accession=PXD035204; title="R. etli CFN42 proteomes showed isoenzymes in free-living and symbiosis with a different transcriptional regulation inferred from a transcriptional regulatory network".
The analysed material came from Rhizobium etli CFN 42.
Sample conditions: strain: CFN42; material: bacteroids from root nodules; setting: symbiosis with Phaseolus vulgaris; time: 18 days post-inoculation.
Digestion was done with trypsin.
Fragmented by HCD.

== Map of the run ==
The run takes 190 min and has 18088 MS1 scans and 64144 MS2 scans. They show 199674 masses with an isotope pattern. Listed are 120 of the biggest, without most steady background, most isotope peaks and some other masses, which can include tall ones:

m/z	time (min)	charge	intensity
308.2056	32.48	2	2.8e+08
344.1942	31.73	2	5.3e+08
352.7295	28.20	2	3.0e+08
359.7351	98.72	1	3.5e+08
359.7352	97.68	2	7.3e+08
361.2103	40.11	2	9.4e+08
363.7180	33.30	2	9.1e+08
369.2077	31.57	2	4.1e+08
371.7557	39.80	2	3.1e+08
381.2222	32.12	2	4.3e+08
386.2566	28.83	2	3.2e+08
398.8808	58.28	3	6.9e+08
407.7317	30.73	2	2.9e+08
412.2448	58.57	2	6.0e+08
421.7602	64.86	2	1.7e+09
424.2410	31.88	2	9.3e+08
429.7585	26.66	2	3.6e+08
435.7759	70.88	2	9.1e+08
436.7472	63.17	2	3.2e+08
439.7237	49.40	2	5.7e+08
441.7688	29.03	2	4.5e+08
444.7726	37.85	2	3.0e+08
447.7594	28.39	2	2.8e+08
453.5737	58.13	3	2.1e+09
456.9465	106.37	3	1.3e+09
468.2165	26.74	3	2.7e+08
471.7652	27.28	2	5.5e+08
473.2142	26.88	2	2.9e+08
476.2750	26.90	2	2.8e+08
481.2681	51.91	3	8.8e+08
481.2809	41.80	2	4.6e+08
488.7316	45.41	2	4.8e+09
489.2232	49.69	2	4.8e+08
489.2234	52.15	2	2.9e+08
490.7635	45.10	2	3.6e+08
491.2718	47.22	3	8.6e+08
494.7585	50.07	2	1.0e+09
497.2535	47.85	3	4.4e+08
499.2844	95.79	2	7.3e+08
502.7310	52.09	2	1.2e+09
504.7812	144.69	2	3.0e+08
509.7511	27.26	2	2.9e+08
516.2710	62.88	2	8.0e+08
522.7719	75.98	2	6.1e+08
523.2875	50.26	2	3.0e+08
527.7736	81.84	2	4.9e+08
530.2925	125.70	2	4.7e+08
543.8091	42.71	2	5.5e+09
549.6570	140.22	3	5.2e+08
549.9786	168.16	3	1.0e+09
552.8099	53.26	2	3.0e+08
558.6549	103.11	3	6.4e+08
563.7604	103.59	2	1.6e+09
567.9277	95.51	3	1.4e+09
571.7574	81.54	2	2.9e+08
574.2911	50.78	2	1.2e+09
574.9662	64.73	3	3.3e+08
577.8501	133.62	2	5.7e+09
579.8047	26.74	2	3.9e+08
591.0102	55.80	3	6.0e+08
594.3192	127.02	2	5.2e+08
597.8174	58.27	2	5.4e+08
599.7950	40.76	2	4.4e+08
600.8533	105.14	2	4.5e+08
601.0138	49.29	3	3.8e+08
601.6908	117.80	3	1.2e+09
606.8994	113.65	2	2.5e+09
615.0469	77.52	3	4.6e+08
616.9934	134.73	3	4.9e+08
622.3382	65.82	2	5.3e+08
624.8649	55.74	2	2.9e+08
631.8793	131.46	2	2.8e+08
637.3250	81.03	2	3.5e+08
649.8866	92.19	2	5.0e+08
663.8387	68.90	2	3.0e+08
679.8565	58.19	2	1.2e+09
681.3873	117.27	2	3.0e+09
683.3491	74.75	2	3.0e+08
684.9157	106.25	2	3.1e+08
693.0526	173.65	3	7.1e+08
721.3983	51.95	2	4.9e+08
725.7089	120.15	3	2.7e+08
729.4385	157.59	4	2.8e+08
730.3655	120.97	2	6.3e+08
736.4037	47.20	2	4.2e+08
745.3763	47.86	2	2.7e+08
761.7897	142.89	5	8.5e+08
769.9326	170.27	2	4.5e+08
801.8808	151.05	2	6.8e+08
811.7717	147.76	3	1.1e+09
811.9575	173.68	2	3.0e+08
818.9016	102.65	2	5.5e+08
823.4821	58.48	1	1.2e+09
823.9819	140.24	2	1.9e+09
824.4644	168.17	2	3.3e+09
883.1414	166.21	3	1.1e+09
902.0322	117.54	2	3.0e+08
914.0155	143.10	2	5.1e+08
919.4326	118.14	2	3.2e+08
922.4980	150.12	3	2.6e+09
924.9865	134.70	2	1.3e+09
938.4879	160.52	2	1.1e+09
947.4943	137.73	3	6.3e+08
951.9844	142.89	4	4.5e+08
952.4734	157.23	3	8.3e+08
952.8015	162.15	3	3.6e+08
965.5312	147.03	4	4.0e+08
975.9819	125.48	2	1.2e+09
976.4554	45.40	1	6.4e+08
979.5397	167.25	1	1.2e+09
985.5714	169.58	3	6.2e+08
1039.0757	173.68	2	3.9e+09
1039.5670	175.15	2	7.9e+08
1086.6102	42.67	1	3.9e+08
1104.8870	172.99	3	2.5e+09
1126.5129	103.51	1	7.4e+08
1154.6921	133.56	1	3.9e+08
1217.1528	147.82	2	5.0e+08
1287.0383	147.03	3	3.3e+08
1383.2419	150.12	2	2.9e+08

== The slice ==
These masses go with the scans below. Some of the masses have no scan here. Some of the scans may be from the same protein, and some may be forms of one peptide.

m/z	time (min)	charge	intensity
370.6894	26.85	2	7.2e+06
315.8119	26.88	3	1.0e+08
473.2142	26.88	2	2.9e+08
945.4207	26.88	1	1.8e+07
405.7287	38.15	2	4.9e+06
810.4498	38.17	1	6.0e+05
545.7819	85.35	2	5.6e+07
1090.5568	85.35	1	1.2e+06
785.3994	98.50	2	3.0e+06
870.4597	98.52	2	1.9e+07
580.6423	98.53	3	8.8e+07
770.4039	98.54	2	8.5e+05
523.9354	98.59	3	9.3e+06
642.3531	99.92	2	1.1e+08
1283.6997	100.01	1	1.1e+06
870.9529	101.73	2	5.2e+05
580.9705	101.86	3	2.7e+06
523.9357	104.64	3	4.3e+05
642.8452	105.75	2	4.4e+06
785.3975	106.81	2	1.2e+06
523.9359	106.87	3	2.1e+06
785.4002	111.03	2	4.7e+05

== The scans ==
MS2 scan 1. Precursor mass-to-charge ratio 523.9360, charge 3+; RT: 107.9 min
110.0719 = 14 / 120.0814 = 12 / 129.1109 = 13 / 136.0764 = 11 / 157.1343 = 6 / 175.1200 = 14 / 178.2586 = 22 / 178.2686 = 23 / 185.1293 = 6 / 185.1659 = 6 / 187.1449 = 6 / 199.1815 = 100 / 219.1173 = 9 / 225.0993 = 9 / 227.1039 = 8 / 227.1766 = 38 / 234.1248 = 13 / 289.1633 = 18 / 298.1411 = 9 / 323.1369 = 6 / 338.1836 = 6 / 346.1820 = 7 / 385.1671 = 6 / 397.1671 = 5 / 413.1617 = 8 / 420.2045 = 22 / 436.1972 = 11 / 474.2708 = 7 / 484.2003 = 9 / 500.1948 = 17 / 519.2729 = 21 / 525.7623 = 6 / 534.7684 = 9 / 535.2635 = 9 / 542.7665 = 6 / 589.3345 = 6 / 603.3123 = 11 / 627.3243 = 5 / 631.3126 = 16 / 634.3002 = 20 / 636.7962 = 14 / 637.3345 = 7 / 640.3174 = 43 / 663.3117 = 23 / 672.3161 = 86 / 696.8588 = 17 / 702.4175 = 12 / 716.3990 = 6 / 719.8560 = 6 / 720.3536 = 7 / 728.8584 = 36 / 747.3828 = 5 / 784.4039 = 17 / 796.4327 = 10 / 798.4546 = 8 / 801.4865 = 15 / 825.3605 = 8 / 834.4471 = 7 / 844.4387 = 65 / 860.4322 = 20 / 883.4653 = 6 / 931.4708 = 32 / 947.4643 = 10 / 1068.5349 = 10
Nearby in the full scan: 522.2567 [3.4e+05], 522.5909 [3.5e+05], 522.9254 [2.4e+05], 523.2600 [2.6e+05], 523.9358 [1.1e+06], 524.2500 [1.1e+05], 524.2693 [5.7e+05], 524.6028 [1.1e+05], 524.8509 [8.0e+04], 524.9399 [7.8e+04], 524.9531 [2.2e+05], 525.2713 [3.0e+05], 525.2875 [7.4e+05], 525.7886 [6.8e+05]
Ion assignments: 175.1200 y1 +R, 289.1633 y3 +GG, 420.2045 y4 +M, 519.2729 y5 +V, 634.3002 y6 +D, 747.3828 y7 +L, 844.4387 y8 +P, 931.4708 y9 +S, 1068.5349 y10 +H, 534.7684 y10^2, 636.7962 y12^2 +GM[+15.9949], 672.3161 y13^2 +A, 728.8584 y14^2 +L, 227.1766 b2 +IL, 525.7623 y10-H2O^2, 640.3174 y13-CH4SO^2, 663.3117 y13-H2O^2, 696.8588 y14-CH4SO^2, 719.8560 y14-H2O^2, 199.1815 a2, 157.1343 int LA-CO, 185.1293 int LA, 225.0993 int HS, 413.1617 int AGM[+15.9949]H, 110.0719 immonium H, 720.3536 y14-H2O^2 13C
Possible peptides:
1. ILAGM[+15.9949]HSPLDVMGGR: 0.90
2. ILSGMHSPLDVMGGR: 0.05
More than one sequence is compatible with the scan.
Protein: Phosphatase protein (RHE_CH03318, Q2K504)

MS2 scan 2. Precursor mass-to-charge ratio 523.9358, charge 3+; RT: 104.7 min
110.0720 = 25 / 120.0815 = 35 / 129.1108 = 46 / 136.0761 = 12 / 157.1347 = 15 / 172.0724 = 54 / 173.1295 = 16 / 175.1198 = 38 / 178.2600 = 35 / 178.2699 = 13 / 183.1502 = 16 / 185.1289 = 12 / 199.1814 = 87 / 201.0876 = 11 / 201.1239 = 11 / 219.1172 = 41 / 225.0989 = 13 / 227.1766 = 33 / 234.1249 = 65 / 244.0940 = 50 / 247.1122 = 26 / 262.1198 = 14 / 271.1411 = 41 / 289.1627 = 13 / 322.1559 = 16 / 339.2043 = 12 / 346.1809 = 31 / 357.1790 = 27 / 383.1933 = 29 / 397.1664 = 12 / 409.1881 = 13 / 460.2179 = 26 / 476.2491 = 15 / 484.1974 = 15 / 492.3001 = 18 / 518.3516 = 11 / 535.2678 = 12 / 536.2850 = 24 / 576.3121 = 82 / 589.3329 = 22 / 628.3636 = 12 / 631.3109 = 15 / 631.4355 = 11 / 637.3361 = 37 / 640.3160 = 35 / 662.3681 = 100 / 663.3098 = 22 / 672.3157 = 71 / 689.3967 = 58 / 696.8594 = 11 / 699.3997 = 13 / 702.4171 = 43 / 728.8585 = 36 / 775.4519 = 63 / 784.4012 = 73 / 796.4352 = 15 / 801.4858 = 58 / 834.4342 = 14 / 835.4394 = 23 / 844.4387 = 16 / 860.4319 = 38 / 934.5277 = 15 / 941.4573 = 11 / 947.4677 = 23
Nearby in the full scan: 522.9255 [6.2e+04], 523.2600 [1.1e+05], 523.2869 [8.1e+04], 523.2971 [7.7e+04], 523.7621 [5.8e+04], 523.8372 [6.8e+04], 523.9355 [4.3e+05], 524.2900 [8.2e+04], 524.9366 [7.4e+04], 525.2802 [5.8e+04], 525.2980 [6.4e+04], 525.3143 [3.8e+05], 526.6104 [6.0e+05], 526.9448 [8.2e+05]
Same precursor as scan 1, but 3 min earlier. A modification may sit on another residue here, which would move the fragments between the two sites. Shared peaks include scan 1's b2, y1, y3, y13^2 and y14^2.
Ion assignments: 175.1198 y1 +R, 289.1627 y3 +GG, 535.2678 y5 +VM[+15.9949], 860.4319 y8 +PLD, 947.4677 y9 +S, 672.3157 y13^2, 728.8585 y14^2 +L, 227.1766 b2 +IL, 796.4352 y8-CH4SO, 640.3160 y13-CH4SO^2, 663.3098 y13-H2O^2, 696.8594 y14-CH4SO^2, 199.1814 a2, 397.1664 int AGMH, 110.0720 immonium H
Possible peptides:
1. ILAGMHSPLDVM[+15.9949]GGR: 0.99
Protein: Phosphatase protein (RHE_CH03318, Q2K504)

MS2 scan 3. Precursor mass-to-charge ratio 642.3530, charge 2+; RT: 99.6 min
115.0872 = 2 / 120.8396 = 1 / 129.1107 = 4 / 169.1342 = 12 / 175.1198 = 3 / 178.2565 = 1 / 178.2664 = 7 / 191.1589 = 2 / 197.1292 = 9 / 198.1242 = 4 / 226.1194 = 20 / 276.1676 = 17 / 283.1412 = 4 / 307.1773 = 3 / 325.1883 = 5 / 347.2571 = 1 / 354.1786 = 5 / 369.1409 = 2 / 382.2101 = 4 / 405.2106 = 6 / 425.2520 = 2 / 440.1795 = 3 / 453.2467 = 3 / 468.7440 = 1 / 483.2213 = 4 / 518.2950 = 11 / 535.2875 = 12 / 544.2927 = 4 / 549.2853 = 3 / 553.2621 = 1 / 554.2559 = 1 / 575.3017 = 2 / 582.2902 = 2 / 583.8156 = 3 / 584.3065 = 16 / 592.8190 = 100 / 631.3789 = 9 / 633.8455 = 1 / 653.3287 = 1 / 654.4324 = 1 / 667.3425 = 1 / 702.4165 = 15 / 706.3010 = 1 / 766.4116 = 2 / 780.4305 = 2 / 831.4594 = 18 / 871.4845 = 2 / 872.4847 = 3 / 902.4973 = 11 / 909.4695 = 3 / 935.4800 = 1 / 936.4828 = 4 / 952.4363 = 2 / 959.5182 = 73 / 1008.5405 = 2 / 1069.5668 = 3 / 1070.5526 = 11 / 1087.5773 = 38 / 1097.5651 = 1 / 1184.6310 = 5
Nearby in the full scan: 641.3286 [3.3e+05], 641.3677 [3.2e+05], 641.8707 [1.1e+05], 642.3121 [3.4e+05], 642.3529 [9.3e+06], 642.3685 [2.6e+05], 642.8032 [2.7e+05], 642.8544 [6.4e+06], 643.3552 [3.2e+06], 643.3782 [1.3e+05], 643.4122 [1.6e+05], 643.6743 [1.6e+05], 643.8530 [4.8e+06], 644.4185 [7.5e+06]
Ion assignments: 175.1198 y1 +R, 276.1676 y2 +T, 405.2106 y3 +E, 518.2950 y4 +L, 631.3789 y5 +L, 702.4165 y6 +A, 831.4594 y7 +E, 902.4973 y8 +A, 959.5182 y9 +G, 1087.5773 y10 +Q, 544.2927 y10^2, 1184.6310 y11 +P, 592.8190 y11^2, 197.1292 b2 +VP, 325.1883 b3 +Q, 382.2101 b4 +G, 453.2467 b5 +A, 582.2902 b6 +E, 653.3287 b7 +A, 766.4116 b8 +L, 1008.5405 b10 +LE, 1069.5668 y10-H2O, 1070.5526 y10-NH3, 535.2875 y10-H2O^2, 583.8156 y11-H2O^2, 584.3065 y11-NH3^2, 307.1773 b3-H2O, 169.1342 a2, 425.2520 a5, 633.8455 p-NH3^2, 198.1242 int PQ-CO, 226.1194 int PQ, 283.1412 int PQG, 354.1786 int PQGA, 483.2213 int PQGAE, 554.2559 int PQGAEA
Possible peptides:
1. VPQGAEALLETR: 0.99
Protein: Phosphatase protein (RHE_CH03318, Q2K504)

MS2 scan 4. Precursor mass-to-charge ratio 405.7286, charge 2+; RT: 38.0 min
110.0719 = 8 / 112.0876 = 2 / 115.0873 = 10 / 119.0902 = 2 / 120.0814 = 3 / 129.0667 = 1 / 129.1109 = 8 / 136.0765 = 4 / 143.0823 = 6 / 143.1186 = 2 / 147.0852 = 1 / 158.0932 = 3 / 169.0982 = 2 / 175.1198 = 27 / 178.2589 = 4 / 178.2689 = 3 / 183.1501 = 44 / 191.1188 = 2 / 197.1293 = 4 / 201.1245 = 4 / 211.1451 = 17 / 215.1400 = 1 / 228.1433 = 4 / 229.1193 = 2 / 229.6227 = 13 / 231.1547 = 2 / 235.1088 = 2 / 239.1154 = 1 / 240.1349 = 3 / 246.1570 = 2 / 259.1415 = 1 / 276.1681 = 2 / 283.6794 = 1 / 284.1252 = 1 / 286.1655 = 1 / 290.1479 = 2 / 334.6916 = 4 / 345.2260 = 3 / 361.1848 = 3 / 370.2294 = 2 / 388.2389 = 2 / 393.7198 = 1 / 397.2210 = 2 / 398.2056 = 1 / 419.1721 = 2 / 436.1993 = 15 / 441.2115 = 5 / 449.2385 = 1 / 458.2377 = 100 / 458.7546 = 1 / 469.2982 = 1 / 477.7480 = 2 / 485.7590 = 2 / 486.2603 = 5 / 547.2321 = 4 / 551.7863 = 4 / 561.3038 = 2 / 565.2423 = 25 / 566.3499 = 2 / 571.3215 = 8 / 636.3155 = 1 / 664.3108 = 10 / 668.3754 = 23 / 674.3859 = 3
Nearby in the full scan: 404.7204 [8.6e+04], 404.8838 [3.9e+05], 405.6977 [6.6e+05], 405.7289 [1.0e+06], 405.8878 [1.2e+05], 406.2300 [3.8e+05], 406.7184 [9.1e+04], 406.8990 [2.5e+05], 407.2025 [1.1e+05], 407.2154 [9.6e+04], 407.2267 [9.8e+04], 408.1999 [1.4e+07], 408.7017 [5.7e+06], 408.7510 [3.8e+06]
Ion assignments: 175.1198 y1 +R, 290.1479 y2 +D, 361.1848 y3 +A, 458.2377 y4 +P, 229.6227 y4^2, 571.3215 y5 +L, 286.1655 y5^2, 668.3754 y6 +P, 334.6916 y6^2, 143.0823 b2 +AA, 240.1349 b3 +P, 158.0932 y1-NH3, 441.2115 y4-NH3, 115.0873 a2, 169.0982 int AP, 183.1501 int PL-CO, 211.1451 int PL, 284.1252 int PAD, 112.0876 immonium R-NH3
Possible peptides:
1. AAPLPADR: 0.99
Protein: Phosphatase protein (RHE_CH03318, Q2K504)

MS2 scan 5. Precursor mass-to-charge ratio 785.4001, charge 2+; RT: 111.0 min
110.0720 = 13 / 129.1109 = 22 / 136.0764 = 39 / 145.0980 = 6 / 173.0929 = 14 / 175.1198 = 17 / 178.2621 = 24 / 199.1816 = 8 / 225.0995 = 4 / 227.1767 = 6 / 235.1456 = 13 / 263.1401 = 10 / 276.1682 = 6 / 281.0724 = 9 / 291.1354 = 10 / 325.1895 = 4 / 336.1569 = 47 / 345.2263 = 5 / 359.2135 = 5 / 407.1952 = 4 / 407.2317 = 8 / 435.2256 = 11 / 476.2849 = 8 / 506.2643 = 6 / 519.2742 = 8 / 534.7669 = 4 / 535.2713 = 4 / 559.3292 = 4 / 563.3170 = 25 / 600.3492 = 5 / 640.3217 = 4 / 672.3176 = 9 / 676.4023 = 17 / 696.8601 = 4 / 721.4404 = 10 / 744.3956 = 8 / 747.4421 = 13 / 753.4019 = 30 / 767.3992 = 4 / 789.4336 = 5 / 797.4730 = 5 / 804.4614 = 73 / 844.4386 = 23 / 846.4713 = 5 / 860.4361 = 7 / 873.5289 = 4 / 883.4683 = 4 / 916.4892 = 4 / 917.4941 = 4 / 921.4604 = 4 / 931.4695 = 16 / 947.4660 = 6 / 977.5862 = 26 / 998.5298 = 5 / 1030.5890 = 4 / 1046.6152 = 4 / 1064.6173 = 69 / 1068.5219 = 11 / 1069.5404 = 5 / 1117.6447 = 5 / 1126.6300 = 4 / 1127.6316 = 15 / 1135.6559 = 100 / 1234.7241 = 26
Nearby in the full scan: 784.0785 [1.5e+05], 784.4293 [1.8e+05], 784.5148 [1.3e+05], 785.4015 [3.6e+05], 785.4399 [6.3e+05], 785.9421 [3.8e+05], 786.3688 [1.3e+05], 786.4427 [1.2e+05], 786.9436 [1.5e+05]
Ion assignments: 175.1198 y1 +R, 519.2742 y5, 844.4386 y8 +PLD, 931.4695 y9 +S, 1068.5219 y10 +H, 534.7669 y10^2, 672.3176 y13^2 +SGM, 227.1767 b2 +IL, 199.1816 a2, 110.0720 immonium H, 535.2713 y10^2 13C
Possible peptides:
1. ILSGMHSPLDVMGGR: 0.70
2. ILAGM[+15.9949]HSPLDVMGGR: 0.10
More than one sequence is compatible with the scan.

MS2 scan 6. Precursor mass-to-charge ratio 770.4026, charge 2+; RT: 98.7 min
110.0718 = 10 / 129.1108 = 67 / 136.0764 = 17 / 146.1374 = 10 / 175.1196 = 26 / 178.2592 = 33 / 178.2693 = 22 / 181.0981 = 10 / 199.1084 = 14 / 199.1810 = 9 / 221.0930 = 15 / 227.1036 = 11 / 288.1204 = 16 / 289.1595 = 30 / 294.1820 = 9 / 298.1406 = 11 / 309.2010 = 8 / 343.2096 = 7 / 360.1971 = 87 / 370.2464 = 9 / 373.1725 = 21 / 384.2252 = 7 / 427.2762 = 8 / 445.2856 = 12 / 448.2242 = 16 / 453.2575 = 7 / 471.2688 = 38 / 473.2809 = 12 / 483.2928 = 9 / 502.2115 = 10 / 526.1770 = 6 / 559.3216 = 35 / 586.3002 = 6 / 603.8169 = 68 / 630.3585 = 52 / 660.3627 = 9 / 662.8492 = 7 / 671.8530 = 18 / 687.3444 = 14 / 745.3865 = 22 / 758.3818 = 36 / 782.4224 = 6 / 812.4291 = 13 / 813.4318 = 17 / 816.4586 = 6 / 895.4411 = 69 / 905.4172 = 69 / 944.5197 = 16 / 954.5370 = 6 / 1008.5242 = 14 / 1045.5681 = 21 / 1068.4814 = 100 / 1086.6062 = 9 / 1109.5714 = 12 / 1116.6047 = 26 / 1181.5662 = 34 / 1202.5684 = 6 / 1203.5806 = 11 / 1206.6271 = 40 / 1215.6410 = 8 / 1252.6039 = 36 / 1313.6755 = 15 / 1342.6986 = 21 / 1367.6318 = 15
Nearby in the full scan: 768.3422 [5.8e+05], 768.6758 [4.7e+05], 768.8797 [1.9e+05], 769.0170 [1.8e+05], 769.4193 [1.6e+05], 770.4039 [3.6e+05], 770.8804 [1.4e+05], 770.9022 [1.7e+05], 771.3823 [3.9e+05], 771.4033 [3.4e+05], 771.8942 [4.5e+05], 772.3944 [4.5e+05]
Ion assignments: 175.1196 y1 +R, 343.2096 y3 +PA, 471.2688 y4 +Q, 586.3002 y5 +D, 687.3444 y6 +T, 758.3818 y7 +A, 895.4411 y8 +H, 448.2242 y8^2, 1008.5242 y9 +I, 1109.5714 y10 +T, 1206.6271 y11 +P, 603.8169 y11^2, 660.3627 y12^2 +L, 221.0930 b2 +YG, 782.4224 b7, 453.2575 y4-H2O, 288.1204 int ATD, 110.0718 immonium H, 136.0764 immonium Y
Possible peptides:
1. YGLPTIHATDQPAR: 0.99
Protein: Phosphatase protein (RHE_CH03318, Q2K504)

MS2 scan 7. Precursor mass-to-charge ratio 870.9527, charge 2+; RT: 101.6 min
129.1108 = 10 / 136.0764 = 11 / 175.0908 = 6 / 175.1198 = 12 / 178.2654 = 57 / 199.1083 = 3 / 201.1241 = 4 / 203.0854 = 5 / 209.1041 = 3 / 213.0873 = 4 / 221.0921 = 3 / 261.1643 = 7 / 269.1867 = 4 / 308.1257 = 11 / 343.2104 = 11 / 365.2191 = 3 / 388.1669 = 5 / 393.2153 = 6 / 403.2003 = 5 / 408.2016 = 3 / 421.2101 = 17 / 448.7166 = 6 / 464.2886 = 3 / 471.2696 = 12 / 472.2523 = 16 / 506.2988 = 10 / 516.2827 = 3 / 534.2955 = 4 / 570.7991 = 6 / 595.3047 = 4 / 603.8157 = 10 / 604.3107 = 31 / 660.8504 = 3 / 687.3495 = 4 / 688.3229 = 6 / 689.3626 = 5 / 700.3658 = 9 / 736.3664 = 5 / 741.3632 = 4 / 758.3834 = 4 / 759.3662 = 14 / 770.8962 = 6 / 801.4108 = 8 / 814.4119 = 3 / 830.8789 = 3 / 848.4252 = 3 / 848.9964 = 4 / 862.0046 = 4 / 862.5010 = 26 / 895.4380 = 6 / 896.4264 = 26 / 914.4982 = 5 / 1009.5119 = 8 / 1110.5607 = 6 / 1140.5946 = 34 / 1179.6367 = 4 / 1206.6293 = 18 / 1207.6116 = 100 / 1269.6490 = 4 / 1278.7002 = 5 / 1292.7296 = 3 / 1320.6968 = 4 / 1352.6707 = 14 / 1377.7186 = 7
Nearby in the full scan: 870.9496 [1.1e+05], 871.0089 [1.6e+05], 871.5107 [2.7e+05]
Ion assignments: 175.1198 y1 +R, 343.2104 y3 +PA, 472.2523 y4 +Q[+0.9840], 688.3229 y6 +TD, 759.3662 y7 +A, 896.4264 y8 +H, 448.7166 y8^2, 1009.5119 y9 +I, 1110.5607 y10 +T, 1207.6116 y11 +P, 604.3107 y11^2, 1320.6968 y12 +L, 660.8504 y12^2, 1377.7186 y13 +G, 689.3626 y13^2, 770.8962 y14^2 +Y, 814.4119 y15^2 +S, 201.1241 b2 +LS, 421.2101 b4 +YG, 534.2955 b5 +L, 1269.6490 b12, 741.3632 y7-H2O, 595.3047 y11-H2O^2, 403.2003 b4-H2O, 516.2827 b5-H2O, 393.2153 a4, 506.2988 a5, 199.1083 int PT, 209.1041 int HA, 221.0921 int YG, 308.1257 int SYG, 136.0764 immonium Y
Possible peptides:
1. LSYGLPTIHATDQ[+0.9840]PAR: 0.98
Protein: Phosphatase protein (RHE_CH03318, Q2K504)

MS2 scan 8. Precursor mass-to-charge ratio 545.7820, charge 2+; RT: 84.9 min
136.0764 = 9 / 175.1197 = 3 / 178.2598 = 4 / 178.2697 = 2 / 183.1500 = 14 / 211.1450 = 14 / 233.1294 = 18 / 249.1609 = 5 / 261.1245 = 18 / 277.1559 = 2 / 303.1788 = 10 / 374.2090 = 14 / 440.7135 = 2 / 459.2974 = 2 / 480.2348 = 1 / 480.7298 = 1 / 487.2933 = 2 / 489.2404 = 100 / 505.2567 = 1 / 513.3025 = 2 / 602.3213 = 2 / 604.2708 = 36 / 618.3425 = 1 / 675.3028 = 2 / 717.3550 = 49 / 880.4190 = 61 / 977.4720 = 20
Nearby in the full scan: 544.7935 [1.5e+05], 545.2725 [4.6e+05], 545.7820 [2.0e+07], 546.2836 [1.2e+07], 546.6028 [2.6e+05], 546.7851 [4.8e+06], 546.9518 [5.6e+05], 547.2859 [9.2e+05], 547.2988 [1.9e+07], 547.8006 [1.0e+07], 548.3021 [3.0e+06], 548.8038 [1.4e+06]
Ion assignments: 175.1197 y1 +R, 303.1788 y2 +Q, 489.2404 y4 +GE, 604.2708 y5 +D, 717.3550 y6 +L, 880.4190 y7 +Y, 440.7135 y7^2, 977.4720 y8 +P, 211.1450 b2 +LP, 374.2090 b3 +Y, 487.2933 b4 +L, 602.3213 b5 +D, 480.2348 y8-H2O^2, 480.7298 y8-NH3^2, 183.1500 a2, 459.2974 a4, 233.1294 int PY-CO, 249.1609 int YL-CO, 261.1245 int PY, 277.1559 int YL, 675.3028 int PYLDGE, 136.0764 immonium Y
Possible peptides:
1. LPYLDGEQR: 0.99
Protein: Phosphatase protein (RHE_CH03318, Q2K504)

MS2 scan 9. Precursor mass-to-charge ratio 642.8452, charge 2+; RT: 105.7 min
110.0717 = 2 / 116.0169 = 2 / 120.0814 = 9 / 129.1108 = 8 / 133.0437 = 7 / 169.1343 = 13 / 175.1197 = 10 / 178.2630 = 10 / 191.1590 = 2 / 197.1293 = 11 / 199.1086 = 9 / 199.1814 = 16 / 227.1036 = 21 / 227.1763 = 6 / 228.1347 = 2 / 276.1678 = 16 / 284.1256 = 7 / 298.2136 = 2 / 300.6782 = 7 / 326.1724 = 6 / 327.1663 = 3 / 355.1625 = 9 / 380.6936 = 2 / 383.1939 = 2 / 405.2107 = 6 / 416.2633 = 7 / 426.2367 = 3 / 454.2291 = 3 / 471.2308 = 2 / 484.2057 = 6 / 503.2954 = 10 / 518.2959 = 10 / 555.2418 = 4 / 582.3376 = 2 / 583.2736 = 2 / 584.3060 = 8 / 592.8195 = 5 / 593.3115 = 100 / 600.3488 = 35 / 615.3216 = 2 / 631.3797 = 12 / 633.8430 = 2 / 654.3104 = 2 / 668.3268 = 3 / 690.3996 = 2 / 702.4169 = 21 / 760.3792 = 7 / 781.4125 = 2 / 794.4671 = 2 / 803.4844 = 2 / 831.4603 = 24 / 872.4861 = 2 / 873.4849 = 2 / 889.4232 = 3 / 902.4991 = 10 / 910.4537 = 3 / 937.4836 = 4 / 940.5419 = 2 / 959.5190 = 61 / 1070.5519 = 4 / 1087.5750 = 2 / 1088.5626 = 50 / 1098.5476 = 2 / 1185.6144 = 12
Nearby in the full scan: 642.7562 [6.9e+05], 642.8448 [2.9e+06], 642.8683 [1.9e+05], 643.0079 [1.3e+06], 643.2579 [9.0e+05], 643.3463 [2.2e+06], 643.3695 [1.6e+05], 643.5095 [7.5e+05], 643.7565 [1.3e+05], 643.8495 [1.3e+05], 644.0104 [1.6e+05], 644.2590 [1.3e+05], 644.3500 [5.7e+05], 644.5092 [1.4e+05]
Relative to scan 3, the neutral mass is about 0.98 Da heavier. Shared peaks include that scan's y2, y3, y4, y5, y6, y7, y8 and y9. Shifted by that mass: scan 3's b3 to 326.1724, b4 to 383.1939, b5 to 454.2291, b6 to 583.2736, b7 to 654.3104.
Ion assignments: 175.1197 y1 +R, 276.1678 y2 +T, 405.2107 y3 +E, 518.2959 y4 +L, 631.3797 y5 +L, 702.4169 y6 +A, 831.4603 y7 +E, 902.4991 y8 +A, 959.5190 y9 +G, 1088.5626 y10 +Q[+0.9840], 1185.6144 y11 +P, 593.3115 y11^2, 197.1293 b2 +VP, 326.1724 b3 +Q[+0.9840], 383.1939 b4 +G, 454.2291 b5 +A, 583.2736 b6 +E, 654.3104 b7 +A, 1070.5519 y10-H2O, 584.3060 y11-H2O^2, 169.1343 a2, 426.2367 a5, 633.8430 p-H2O^2, 199.1086 int PQ[+0.9840]-CO, 199.1814 int LL-CO, 227.1036 int PQ[+0.9840], 227.1763 int LL, 284.1256 int PQ[+0.9840]G, 298.2136 int ALL, 355.1625 int PQ[+0.9840]GA, 484.2057 int PQ[+0.9840]GAE, 555.2418 int PQ[+0.9840]GAEA
Possible peptides:
1. VPQ[+0.9840]GAEALLETR: 0.99
Protein: Phosphatase protein (RHE_CH03318, Q2K504)

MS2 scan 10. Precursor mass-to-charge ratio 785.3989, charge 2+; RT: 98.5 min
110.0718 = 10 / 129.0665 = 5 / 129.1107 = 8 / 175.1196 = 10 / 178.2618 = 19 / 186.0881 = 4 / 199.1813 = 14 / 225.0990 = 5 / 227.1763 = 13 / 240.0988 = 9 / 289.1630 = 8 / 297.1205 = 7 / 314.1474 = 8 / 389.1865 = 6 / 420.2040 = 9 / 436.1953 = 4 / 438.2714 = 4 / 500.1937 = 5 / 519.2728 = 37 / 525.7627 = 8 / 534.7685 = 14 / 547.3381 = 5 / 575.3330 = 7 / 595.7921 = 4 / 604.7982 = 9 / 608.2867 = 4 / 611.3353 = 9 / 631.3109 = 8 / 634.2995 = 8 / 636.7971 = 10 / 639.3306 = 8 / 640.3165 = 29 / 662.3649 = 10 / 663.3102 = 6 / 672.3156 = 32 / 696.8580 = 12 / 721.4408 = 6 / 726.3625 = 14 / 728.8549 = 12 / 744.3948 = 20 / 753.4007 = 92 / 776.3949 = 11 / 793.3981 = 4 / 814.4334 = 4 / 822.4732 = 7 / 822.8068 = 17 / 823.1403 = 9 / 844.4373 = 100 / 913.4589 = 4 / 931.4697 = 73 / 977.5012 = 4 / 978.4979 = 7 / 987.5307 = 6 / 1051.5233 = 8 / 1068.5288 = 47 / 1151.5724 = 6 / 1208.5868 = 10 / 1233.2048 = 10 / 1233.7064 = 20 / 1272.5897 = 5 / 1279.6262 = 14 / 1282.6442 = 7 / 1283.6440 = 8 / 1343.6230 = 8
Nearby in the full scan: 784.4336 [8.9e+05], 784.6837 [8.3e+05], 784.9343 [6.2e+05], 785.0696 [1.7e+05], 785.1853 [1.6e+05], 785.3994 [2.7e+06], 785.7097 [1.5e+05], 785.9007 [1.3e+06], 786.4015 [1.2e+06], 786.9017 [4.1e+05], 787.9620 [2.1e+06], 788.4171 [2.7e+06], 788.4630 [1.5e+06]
The same neutral mass as scan 2, at another charge, but 6 min earlier. A modification may sit on another residue here, which would move the fragments between the two sites. Recurring here: scan 2's b2, y1, y3, y13^2 and y14^2.
Ion assignments: 175.1196 y1 +R, 289.1630 y3 +GG, 420.2040 y4 +M, 519.2728 y5 +V, 634.2995 y6 +D, 844.4373 y8 +PL, 931.4697 y9 +S, 1068.5288 y10 +H, 534.7685 y10^2, 608.2867 y11^2 +M[+15.9949], 1272.5897 y12 +G, 636.7971 y12^2, 1343.6230 y13 +A, 672.3156 y13^2, 728.8549 y14^2 +L, 227.1763 b2 +IL, 639.3306 b6, 726.3625 b7 +S, 1051.5233 b10 +PLD, 913.4589 y9-H2O, 525.7627 y10-H2O^2, 1151.5724 y11-CH4SO, 1208.5868 y12-CH4SO, 604.7982 y12-CH4SO^2, 1279.6262 y13-CH4SO, 640.3165 y13-CH4SO^2, 663.3102 y13-H2O^2, 696.8580 y14-CH4SO^2, 438.2714 b5-CH4SO, 575.3330 b6-CH4SO, 662.3649 b7-CH4SO, 987.5307 b10-CH4SO, 199.1813 a2, 611.3353 a6, 753.4007 p-CH4SO^2, 776.3949 p-H2O^2, 129.0665 int AG, 225.0990 int HS, 389.1865 int LAGM[+15.9949], 110.0718 immonium H
Possible peptides:
1. ILAGM[+15.9949]HSPLDVMGGR: 0.99
Protein: Phosphatase protein (RHE_CH03318, Q2K504)

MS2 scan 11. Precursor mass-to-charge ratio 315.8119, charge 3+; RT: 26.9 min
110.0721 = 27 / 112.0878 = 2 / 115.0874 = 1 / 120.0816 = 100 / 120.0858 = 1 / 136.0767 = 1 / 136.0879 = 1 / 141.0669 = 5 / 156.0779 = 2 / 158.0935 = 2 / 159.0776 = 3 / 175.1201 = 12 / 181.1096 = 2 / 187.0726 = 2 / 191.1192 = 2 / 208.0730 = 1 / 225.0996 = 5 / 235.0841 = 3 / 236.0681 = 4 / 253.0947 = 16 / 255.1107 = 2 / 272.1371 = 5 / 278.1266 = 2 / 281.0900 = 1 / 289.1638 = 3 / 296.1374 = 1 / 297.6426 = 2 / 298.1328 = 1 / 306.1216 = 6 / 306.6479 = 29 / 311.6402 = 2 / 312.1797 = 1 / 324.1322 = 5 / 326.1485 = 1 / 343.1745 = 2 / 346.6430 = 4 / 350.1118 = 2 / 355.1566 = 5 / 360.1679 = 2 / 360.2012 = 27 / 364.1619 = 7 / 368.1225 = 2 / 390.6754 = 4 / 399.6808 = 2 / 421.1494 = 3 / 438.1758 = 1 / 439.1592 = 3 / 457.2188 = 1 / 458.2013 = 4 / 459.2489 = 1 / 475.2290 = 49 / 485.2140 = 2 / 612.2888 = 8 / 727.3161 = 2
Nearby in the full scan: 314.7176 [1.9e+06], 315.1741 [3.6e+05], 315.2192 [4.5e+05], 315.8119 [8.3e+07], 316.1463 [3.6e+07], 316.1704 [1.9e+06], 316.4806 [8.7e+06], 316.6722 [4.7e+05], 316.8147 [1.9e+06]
Ion assignments: 175.1201 y1 +R, 289.1638 y2 +N, 360.2012 y3 +A, 475.2290 y4 +D, 612.2888 y5 +H, 306.6479 y5^2, 727.3161 y6 +D, 364.1619 y6^2, 399.6808 y7^2 +A, 158.0935 y1-NH3, 272.1371 y2-NH3, 343.1745 y3-NH3, 457.2188 y4-H2O, 458.2013 y4-NH3, 297.6426 y5-H2O^2, 298.1328 y5-NH3^2, 355.1566 y6-H2O^2, 390.6754 y7-H2O^2, 191.1192 a2, 159.0776 int AD-CO, 187.0726 int AD, 225.0996 int DH-CO, 253.0947 int DH, 324.1322 int ADH, 368.1225 int DHD, 438.1758 int HDAN, 439.1592 int ADHD, 110.0721 immonium H, 112.0878 immonium R-NH3, 120.0816 immonium F
Possible peptides:
1. FADHDANR: 0.99
Protein: Phosphatase protein (RHE_CH03318, Q2K504)

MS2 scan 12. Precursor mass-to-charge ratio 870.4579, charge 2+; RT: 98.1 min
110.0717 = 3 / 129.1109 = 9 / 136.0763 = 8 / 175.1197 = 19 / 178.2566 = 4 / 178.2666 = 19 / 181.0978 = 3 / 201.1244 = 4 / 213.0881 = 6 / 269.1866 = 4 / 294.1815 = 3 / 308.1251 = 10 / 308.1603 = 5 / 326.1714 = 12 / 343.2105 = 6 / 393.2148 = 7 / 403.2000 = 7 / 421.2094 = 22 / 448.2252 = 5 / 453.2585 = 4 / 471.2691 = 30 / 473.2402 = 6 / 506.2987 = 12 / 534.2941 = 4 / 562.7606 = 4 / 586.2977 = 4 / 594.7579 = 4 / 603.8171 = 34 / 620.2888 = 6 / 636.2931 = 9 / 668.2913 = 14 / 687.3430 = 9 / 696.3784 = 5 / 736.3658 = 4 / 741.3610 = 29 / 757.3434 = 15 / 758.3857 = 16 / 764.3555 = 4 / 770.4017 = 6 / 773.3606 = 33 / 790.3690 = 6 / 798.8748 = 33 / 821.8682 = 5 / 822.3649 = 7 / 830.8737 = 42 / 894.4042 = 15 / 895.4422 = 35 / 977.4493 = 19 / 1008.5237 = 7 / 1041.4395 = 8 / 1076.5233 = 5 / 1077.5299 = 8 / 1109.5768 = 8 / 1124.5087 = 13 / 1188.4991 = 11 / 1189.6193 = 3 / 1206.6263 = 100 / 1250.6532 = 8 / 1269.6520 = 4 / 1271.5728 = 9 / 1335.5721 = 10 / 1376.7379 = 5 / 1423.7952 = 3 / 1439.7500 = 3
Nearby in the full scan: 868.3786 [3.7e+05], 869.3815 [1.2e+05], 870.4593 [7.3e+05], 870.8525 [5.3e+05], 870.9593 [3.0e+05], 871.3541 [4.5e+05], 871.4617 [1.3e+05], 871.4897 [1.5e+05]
Against scan 7, this peptide measures about 0.99 Da lighter. Recurring here: that scan's b2, b4, b5, b12, y1 and y3. Shifted by that mass, divided by the ion's charge: that scan's y4 to 471.2691, y6 to 687.3430, y7 to 758.3857, y8 to 895.4422, y8^2 to 448.2252.
Ion assignments: 175.1197 y1 +R, 343.2105 y3 +PA, 471.2691 y4 +Q, 586.2977 y5 +D, 687.3430 y6 +T, 758.3857 y7 +A, 895.4422 y8 +H, 448.2252 y8^2, 1008.5237 y9 +I, 1109.5768 y10 +T, 1206.6263 y11 +P, 603.8171 y11^2, 1376.7379 y13 +GL, 770.4017 y14^2 +Y, 201.1244 b2 +LS, 421.2094 b4 +YG, 534.2941 b5 +L, 1269.6520 b12, 453.2585 y4-H2O, 741.3610 y7-NH3, 403.2000 b4-H2O, 393.2148 a4, 506.2987 a5, 308.1251 int SYG, 110.0717 immonium H, 136.0763 immonium Y
Possible peptides:
1. LSYGLPTIHATDQPAR: 0.99
Protein: Phosphatase protein (RHE_CH03318, Q2K504)

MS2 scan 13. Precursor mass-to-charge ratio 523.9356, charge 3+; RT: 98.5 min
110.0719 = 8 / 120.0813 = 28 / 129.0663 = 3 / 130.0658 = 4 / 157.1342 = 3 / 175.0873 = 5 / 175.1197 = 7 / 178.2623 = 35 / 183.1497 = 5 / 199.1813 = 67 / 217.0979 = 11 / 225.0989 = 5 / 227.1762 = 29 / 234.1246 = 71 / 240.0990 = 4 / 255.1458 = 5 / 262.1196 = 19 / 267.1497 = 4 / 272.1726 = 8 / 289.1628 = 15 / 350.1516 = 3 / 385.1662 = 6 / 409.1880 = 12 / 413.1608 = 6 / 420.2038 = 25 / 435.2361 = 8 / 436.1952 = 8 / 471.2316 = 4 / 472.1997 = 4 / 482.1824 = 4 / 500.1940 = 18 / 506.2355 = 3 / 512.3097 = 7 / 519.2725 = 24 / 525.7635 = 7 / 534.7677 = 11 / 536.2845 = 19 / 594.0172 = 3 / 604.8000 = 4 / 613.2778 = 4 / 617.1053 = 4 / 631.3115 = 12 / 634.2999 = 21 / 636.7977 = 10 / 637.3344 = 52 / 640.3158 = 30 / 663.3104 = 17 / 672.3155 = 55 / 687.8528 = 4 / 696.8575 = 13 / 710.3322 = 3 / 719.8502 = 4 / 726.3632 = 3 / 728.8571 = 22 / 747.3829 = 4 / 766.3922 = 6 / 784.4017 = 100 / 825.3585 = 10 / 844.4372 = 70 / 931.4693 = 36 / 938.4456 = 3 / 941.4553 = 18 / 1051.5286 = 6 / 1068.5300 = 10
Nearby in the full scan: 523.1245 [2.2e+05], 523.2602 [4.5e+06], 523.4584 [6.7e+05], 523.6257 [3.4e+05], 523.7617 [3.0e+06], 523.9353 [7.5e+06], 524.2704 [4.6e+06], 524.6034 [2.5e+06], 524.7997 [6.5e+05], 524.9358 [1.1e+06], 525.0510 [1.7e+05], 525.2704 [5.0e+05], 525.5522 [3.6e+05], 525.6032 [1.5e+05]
The same precursor as scan 2, but 6 min earlier. A modification may sit on another residue here, which would move the fragments between the two sites. Recurring here: that scan's b2, y1, y3, y13^2 and y14^2.
Ion assignments: 175.1197 y1 +R, 289.1628 y3 +GG, 420.2038 y4 +M, 519.2725 y5 +V, 634.2999 y6 +D, 747.3829 y7 +L, 844.4372 y8 +P, 931.4693 y9 +S, 1068.5300 y10 +H, 534.7677 y10^2, 636.7977 y12^2 +GM[+15.9949], 672.3155 y13^2 +A, 728.8571 y14^2 +L, 227.1762 b2 +IL, 726.3632 b7, 1051.5286 b10 +PLD, 525.7635 y10-H2O^2, 604.8000 y12-CH4SO^2, 640.3158 y13-CH4SO^2, 663.3104 y13-H2O^2, 696.8575 y14-CH4SO^2, 719.8502 y14-H2O^2, 199.1813 a2, 129.0663 int AG, 225.0989 int HS, 413.1608 int AGM[+15.9949]H, 110.0719 immonium H
Possible peptides:
1. ILAGM[+15.9949]HSPLDVMGGR: 0.85
2. ILSGMHSPLDVMGGR: 0.10
More than one sequence is compatible with the scan.
Protein: Phosphatase protein (RHE_CH03318, Q2K504)
Another precursor seems to contribute: NFFTTYPR/2 at m/z 523.26, with 262.1196 b2, 272.1726 y2, 409.1880 b3, 435.2361 y3, 536.2845 y4, 637.3344 y5, 784.4017 y6

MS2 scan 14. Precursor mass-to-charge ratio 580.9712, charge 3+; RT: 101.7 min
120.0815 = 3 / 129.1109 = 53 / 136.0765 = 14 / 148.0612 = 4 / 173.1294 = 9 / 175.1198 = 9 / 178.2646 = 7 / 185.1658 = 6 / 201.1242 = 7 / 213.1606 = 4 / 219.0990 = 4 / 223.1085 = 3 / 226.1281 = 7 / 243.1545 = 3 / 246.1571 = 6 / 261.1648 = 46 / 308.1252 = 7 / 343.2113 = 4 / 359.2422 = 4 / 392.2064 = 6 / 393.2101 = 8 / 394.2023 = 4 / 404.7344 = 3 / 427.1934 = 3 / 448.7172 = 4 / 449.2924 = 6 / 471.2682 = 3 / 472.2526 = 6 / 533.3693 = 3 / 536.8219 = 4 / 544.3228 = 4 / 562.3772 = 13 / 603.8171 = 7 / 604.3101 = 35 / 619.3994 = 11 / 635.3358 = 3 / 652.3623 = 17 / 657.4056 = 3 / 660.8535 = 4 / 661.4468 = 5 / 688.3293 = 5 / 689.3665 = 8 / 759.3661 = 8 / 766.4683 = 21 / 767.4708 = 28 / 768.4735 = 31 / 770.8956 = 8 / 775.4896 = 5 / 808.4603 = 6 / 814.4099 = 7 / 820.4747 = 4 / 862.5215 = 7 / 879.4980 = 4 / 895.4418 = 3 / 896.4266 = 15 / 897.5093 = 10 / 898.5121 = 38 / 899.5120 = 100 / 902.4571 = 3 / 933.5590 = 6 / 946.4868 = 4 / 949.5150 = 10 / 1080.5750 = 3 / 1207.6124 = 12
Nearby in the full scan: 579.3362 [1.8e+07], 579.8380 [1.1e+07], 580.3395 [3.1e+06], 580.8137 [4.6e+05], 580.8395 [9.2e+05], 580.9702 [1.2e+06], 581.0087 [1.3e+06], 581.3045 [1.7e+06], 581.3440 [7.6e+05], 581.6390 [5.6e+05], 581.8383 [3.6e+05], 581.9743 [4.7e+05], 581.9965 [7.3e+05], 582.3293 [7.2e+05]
The same neutral mass as scan 7, in a different charge state and at about the same time. Recurring here: scan 7's y8, y8^2, y11, y11^2, y12^2, y13^2, y14^2 and y15^2.
Ion assignments: 175.1198 y1 +R, 246.1571 y2 +A, 343.2113 y3 +P, 472.2526 y4 +Q[+0.9840], 688.3293 y6 +TD, 759.3661 y7 +A, 896.4266 y8 +H, 448.7172 y8^2, 1207.6124 y11 +PTI, 604.3101 y11^2, 660.8535 y12^2 +L, 689.3665 y13^2 +G, 770.8956 y14^2 +Y, 814.4099 y15^2 +S, 201.1242 b2 +LS, 635.3358 b12^2, 173.1294 a2, 308.1252 int SYG, 136.0765 immonium Y
Possible peptides:
1. LSYGLPTIHATDQ[+0.9840]PAR: 0.98
Protein: Phosphatase protein (RHE_CH03318, Q2K504)

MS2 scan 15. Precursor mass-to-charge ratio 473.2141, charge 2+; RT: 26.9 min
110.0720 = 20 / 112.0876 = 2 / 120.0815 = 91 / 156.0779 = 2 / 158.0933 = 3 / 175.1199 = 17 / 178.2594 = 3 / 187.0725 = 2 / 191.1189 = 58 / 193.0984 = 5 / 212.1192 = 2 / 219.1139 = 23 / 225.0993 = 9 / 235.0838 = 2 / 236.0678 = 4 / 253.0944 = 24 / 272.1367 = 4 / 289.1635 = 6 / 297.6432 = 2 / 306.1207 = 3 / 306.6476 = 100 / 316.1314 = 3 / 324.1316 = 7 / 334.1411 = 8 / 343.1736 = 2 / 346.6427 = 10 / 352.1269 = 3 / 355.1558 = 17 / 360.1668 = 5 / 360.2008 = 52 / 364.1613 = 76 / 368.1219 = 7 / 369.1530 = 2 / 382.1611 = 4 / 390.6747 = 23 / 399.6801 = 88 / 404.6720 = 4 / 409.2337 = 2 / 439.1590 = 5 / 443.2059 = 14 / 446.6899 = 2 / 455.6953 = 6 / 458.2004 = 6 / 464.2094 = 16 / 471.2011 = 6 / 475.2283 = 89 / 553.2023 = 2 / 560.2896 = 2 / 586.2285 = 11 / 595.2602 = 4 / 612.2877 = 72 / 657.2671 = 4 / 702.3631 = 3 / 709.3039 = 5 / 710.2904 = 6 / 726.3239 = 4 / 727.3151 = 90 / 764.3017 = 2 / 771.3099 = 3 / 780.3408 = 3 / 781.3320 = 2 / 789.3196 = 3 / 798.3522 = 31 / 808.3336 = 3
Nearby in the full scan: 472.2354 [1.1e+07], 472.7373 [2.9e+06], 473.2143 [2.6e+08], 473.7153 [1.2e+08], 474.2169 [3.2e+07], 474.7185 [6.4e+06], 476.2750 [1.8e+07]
Same neutral mass as scan 11, in a different charge state and at about the same time. Shared peaks include that scan's y2, y3, y4, y5, y5^2, y6, y6^2 and y7^2.
Ion assignments: 175.1199 y1 +R, 289.1635 y2 +N, 360.2008 y3 +A, 475.2283 y4 +D, 612.2877 y5 +H, 306.6476 y5^2, 727.3151 y6 +D, 364.1613 y6^2, 798.3522 y7 +A, 399.6801 y7^2, 219.1139 b2 +FA, 334.1411 b3 +D, 471.2011 b4 +H, 586.2285 b5 +D, 657.2671 b6 +A, 771.3099 b7 +N, 158.0933 y1-NH3, 272.1367 y2-NH3, 343.1736 y3-NH3, 458.2004 y4-NH3, 595.2602 y5-NH3, 297.6432 y5-H2O^2, 709.3039 y6-H2O, 710.2904 y6-NH3, 355.1558 y6-H2O^2, 780.3408 y7-H2O, 781.3320 y7-NH3, 390.6747 y7-H2O^2, 316.1314 b3-H2O, 191.1189 a2, 443.2059 a4, 464.2094 p-H2O^2, 187.0725 int AD, 225.0993 int DH-CO, 253.0944 int DH, 324.1316 int ADH, 368.1219 int DHD, 439.1590 int ADHD, 110.0720 immonium H, 112.0876 immonium R-NH3, 120.0815 immonium F
Possible peptides:
1. FADHDANR: 0.99
Protein: Phosphatase protein (RHE_CH03318, Q2K504)

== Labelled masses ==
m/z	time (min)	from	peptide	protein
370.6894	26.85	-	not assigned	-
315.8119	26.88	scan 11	FADHDANR	Phosphatase protein (Q2K504)
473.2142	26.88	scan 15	FADHDANR	Phosphatase protein (Q2K504)
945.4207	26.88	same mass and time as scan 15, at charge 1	FADHDANR	Phosphatase protein (Q2K504)
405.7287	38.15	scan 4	AAPLPADR	Phosphatase protein (Q2K504)
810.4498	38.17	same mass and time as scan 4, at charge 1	AAPLPADR	Phosphatase protein (Q2K504)
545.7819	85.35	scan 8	LPYLDGEQR	Phosphatase protein (Q2K504)
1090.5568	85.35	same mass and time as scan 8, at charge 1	LPYLDGEQR	Phosphatase protein (Q2K504)
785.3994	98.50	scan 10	ILAGM[+15.9949]HSPLDVMGGR	Phosphatase protein (Q2K504)
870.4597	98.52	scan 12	LSYGLPTIHATDQPAR	Phosphatase protein (Q2K504)
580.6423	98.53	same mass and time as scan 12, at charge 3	LSYGLPTIHATDQPAR	Phosphatase protein (Q2K504)
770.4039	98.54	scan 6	YGLPTIHATDQPAR	Phosphatase protein (Q2K504)
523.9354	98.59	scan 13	ILAGM[+15.9949]HSPLDVMGGR	Phosphatase protein (Q2K504)
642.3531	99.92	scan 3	VPQGAEALLETR	Phosphatase protein (Q2K504)
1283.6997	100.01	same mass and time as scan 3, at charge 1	VPQGAEALLETR	Phosphatase protein (Q2K504)
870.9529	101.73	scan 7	LSYGLPTIHATDQ[+0.9840]PAR	Phosphatase protein (Q2K504)
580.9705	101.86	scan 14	LSYGLPTIHATDQ[+0.9840]PAR	Phosphatase protein (Q2K504)
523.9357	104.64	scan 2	ILAGMHSPLDVM[+15.9949]GGR	Phosphatase protein (Q2K504)
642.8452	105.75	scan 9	VPQ[+0.9840]GAEALLETR	Phosphatase protein (Q2K504)
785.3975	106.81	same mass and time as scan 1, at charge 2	ILAGM[+15.9949]HSPLDVMGGR	Phosphatase protein (Q2K504)
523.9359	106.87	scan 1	ILAGM[+15.9949]HSPLDVMGGR	Phosphatase protein (Q2K504)
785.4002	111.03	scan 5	ILSGMHSPLDVMGGR (uncertain)	-

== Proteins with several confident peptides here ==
- Scans 1, 2, 3, 4, 6, 7, 8, 9, 10, 11, 12, 13, 14 and 15: 7 peptides of Phosphatase protein (RHE_CH03318, Q2K504). These scans cover residues 359-373, 422-437 and 444-480 of its 694 residues.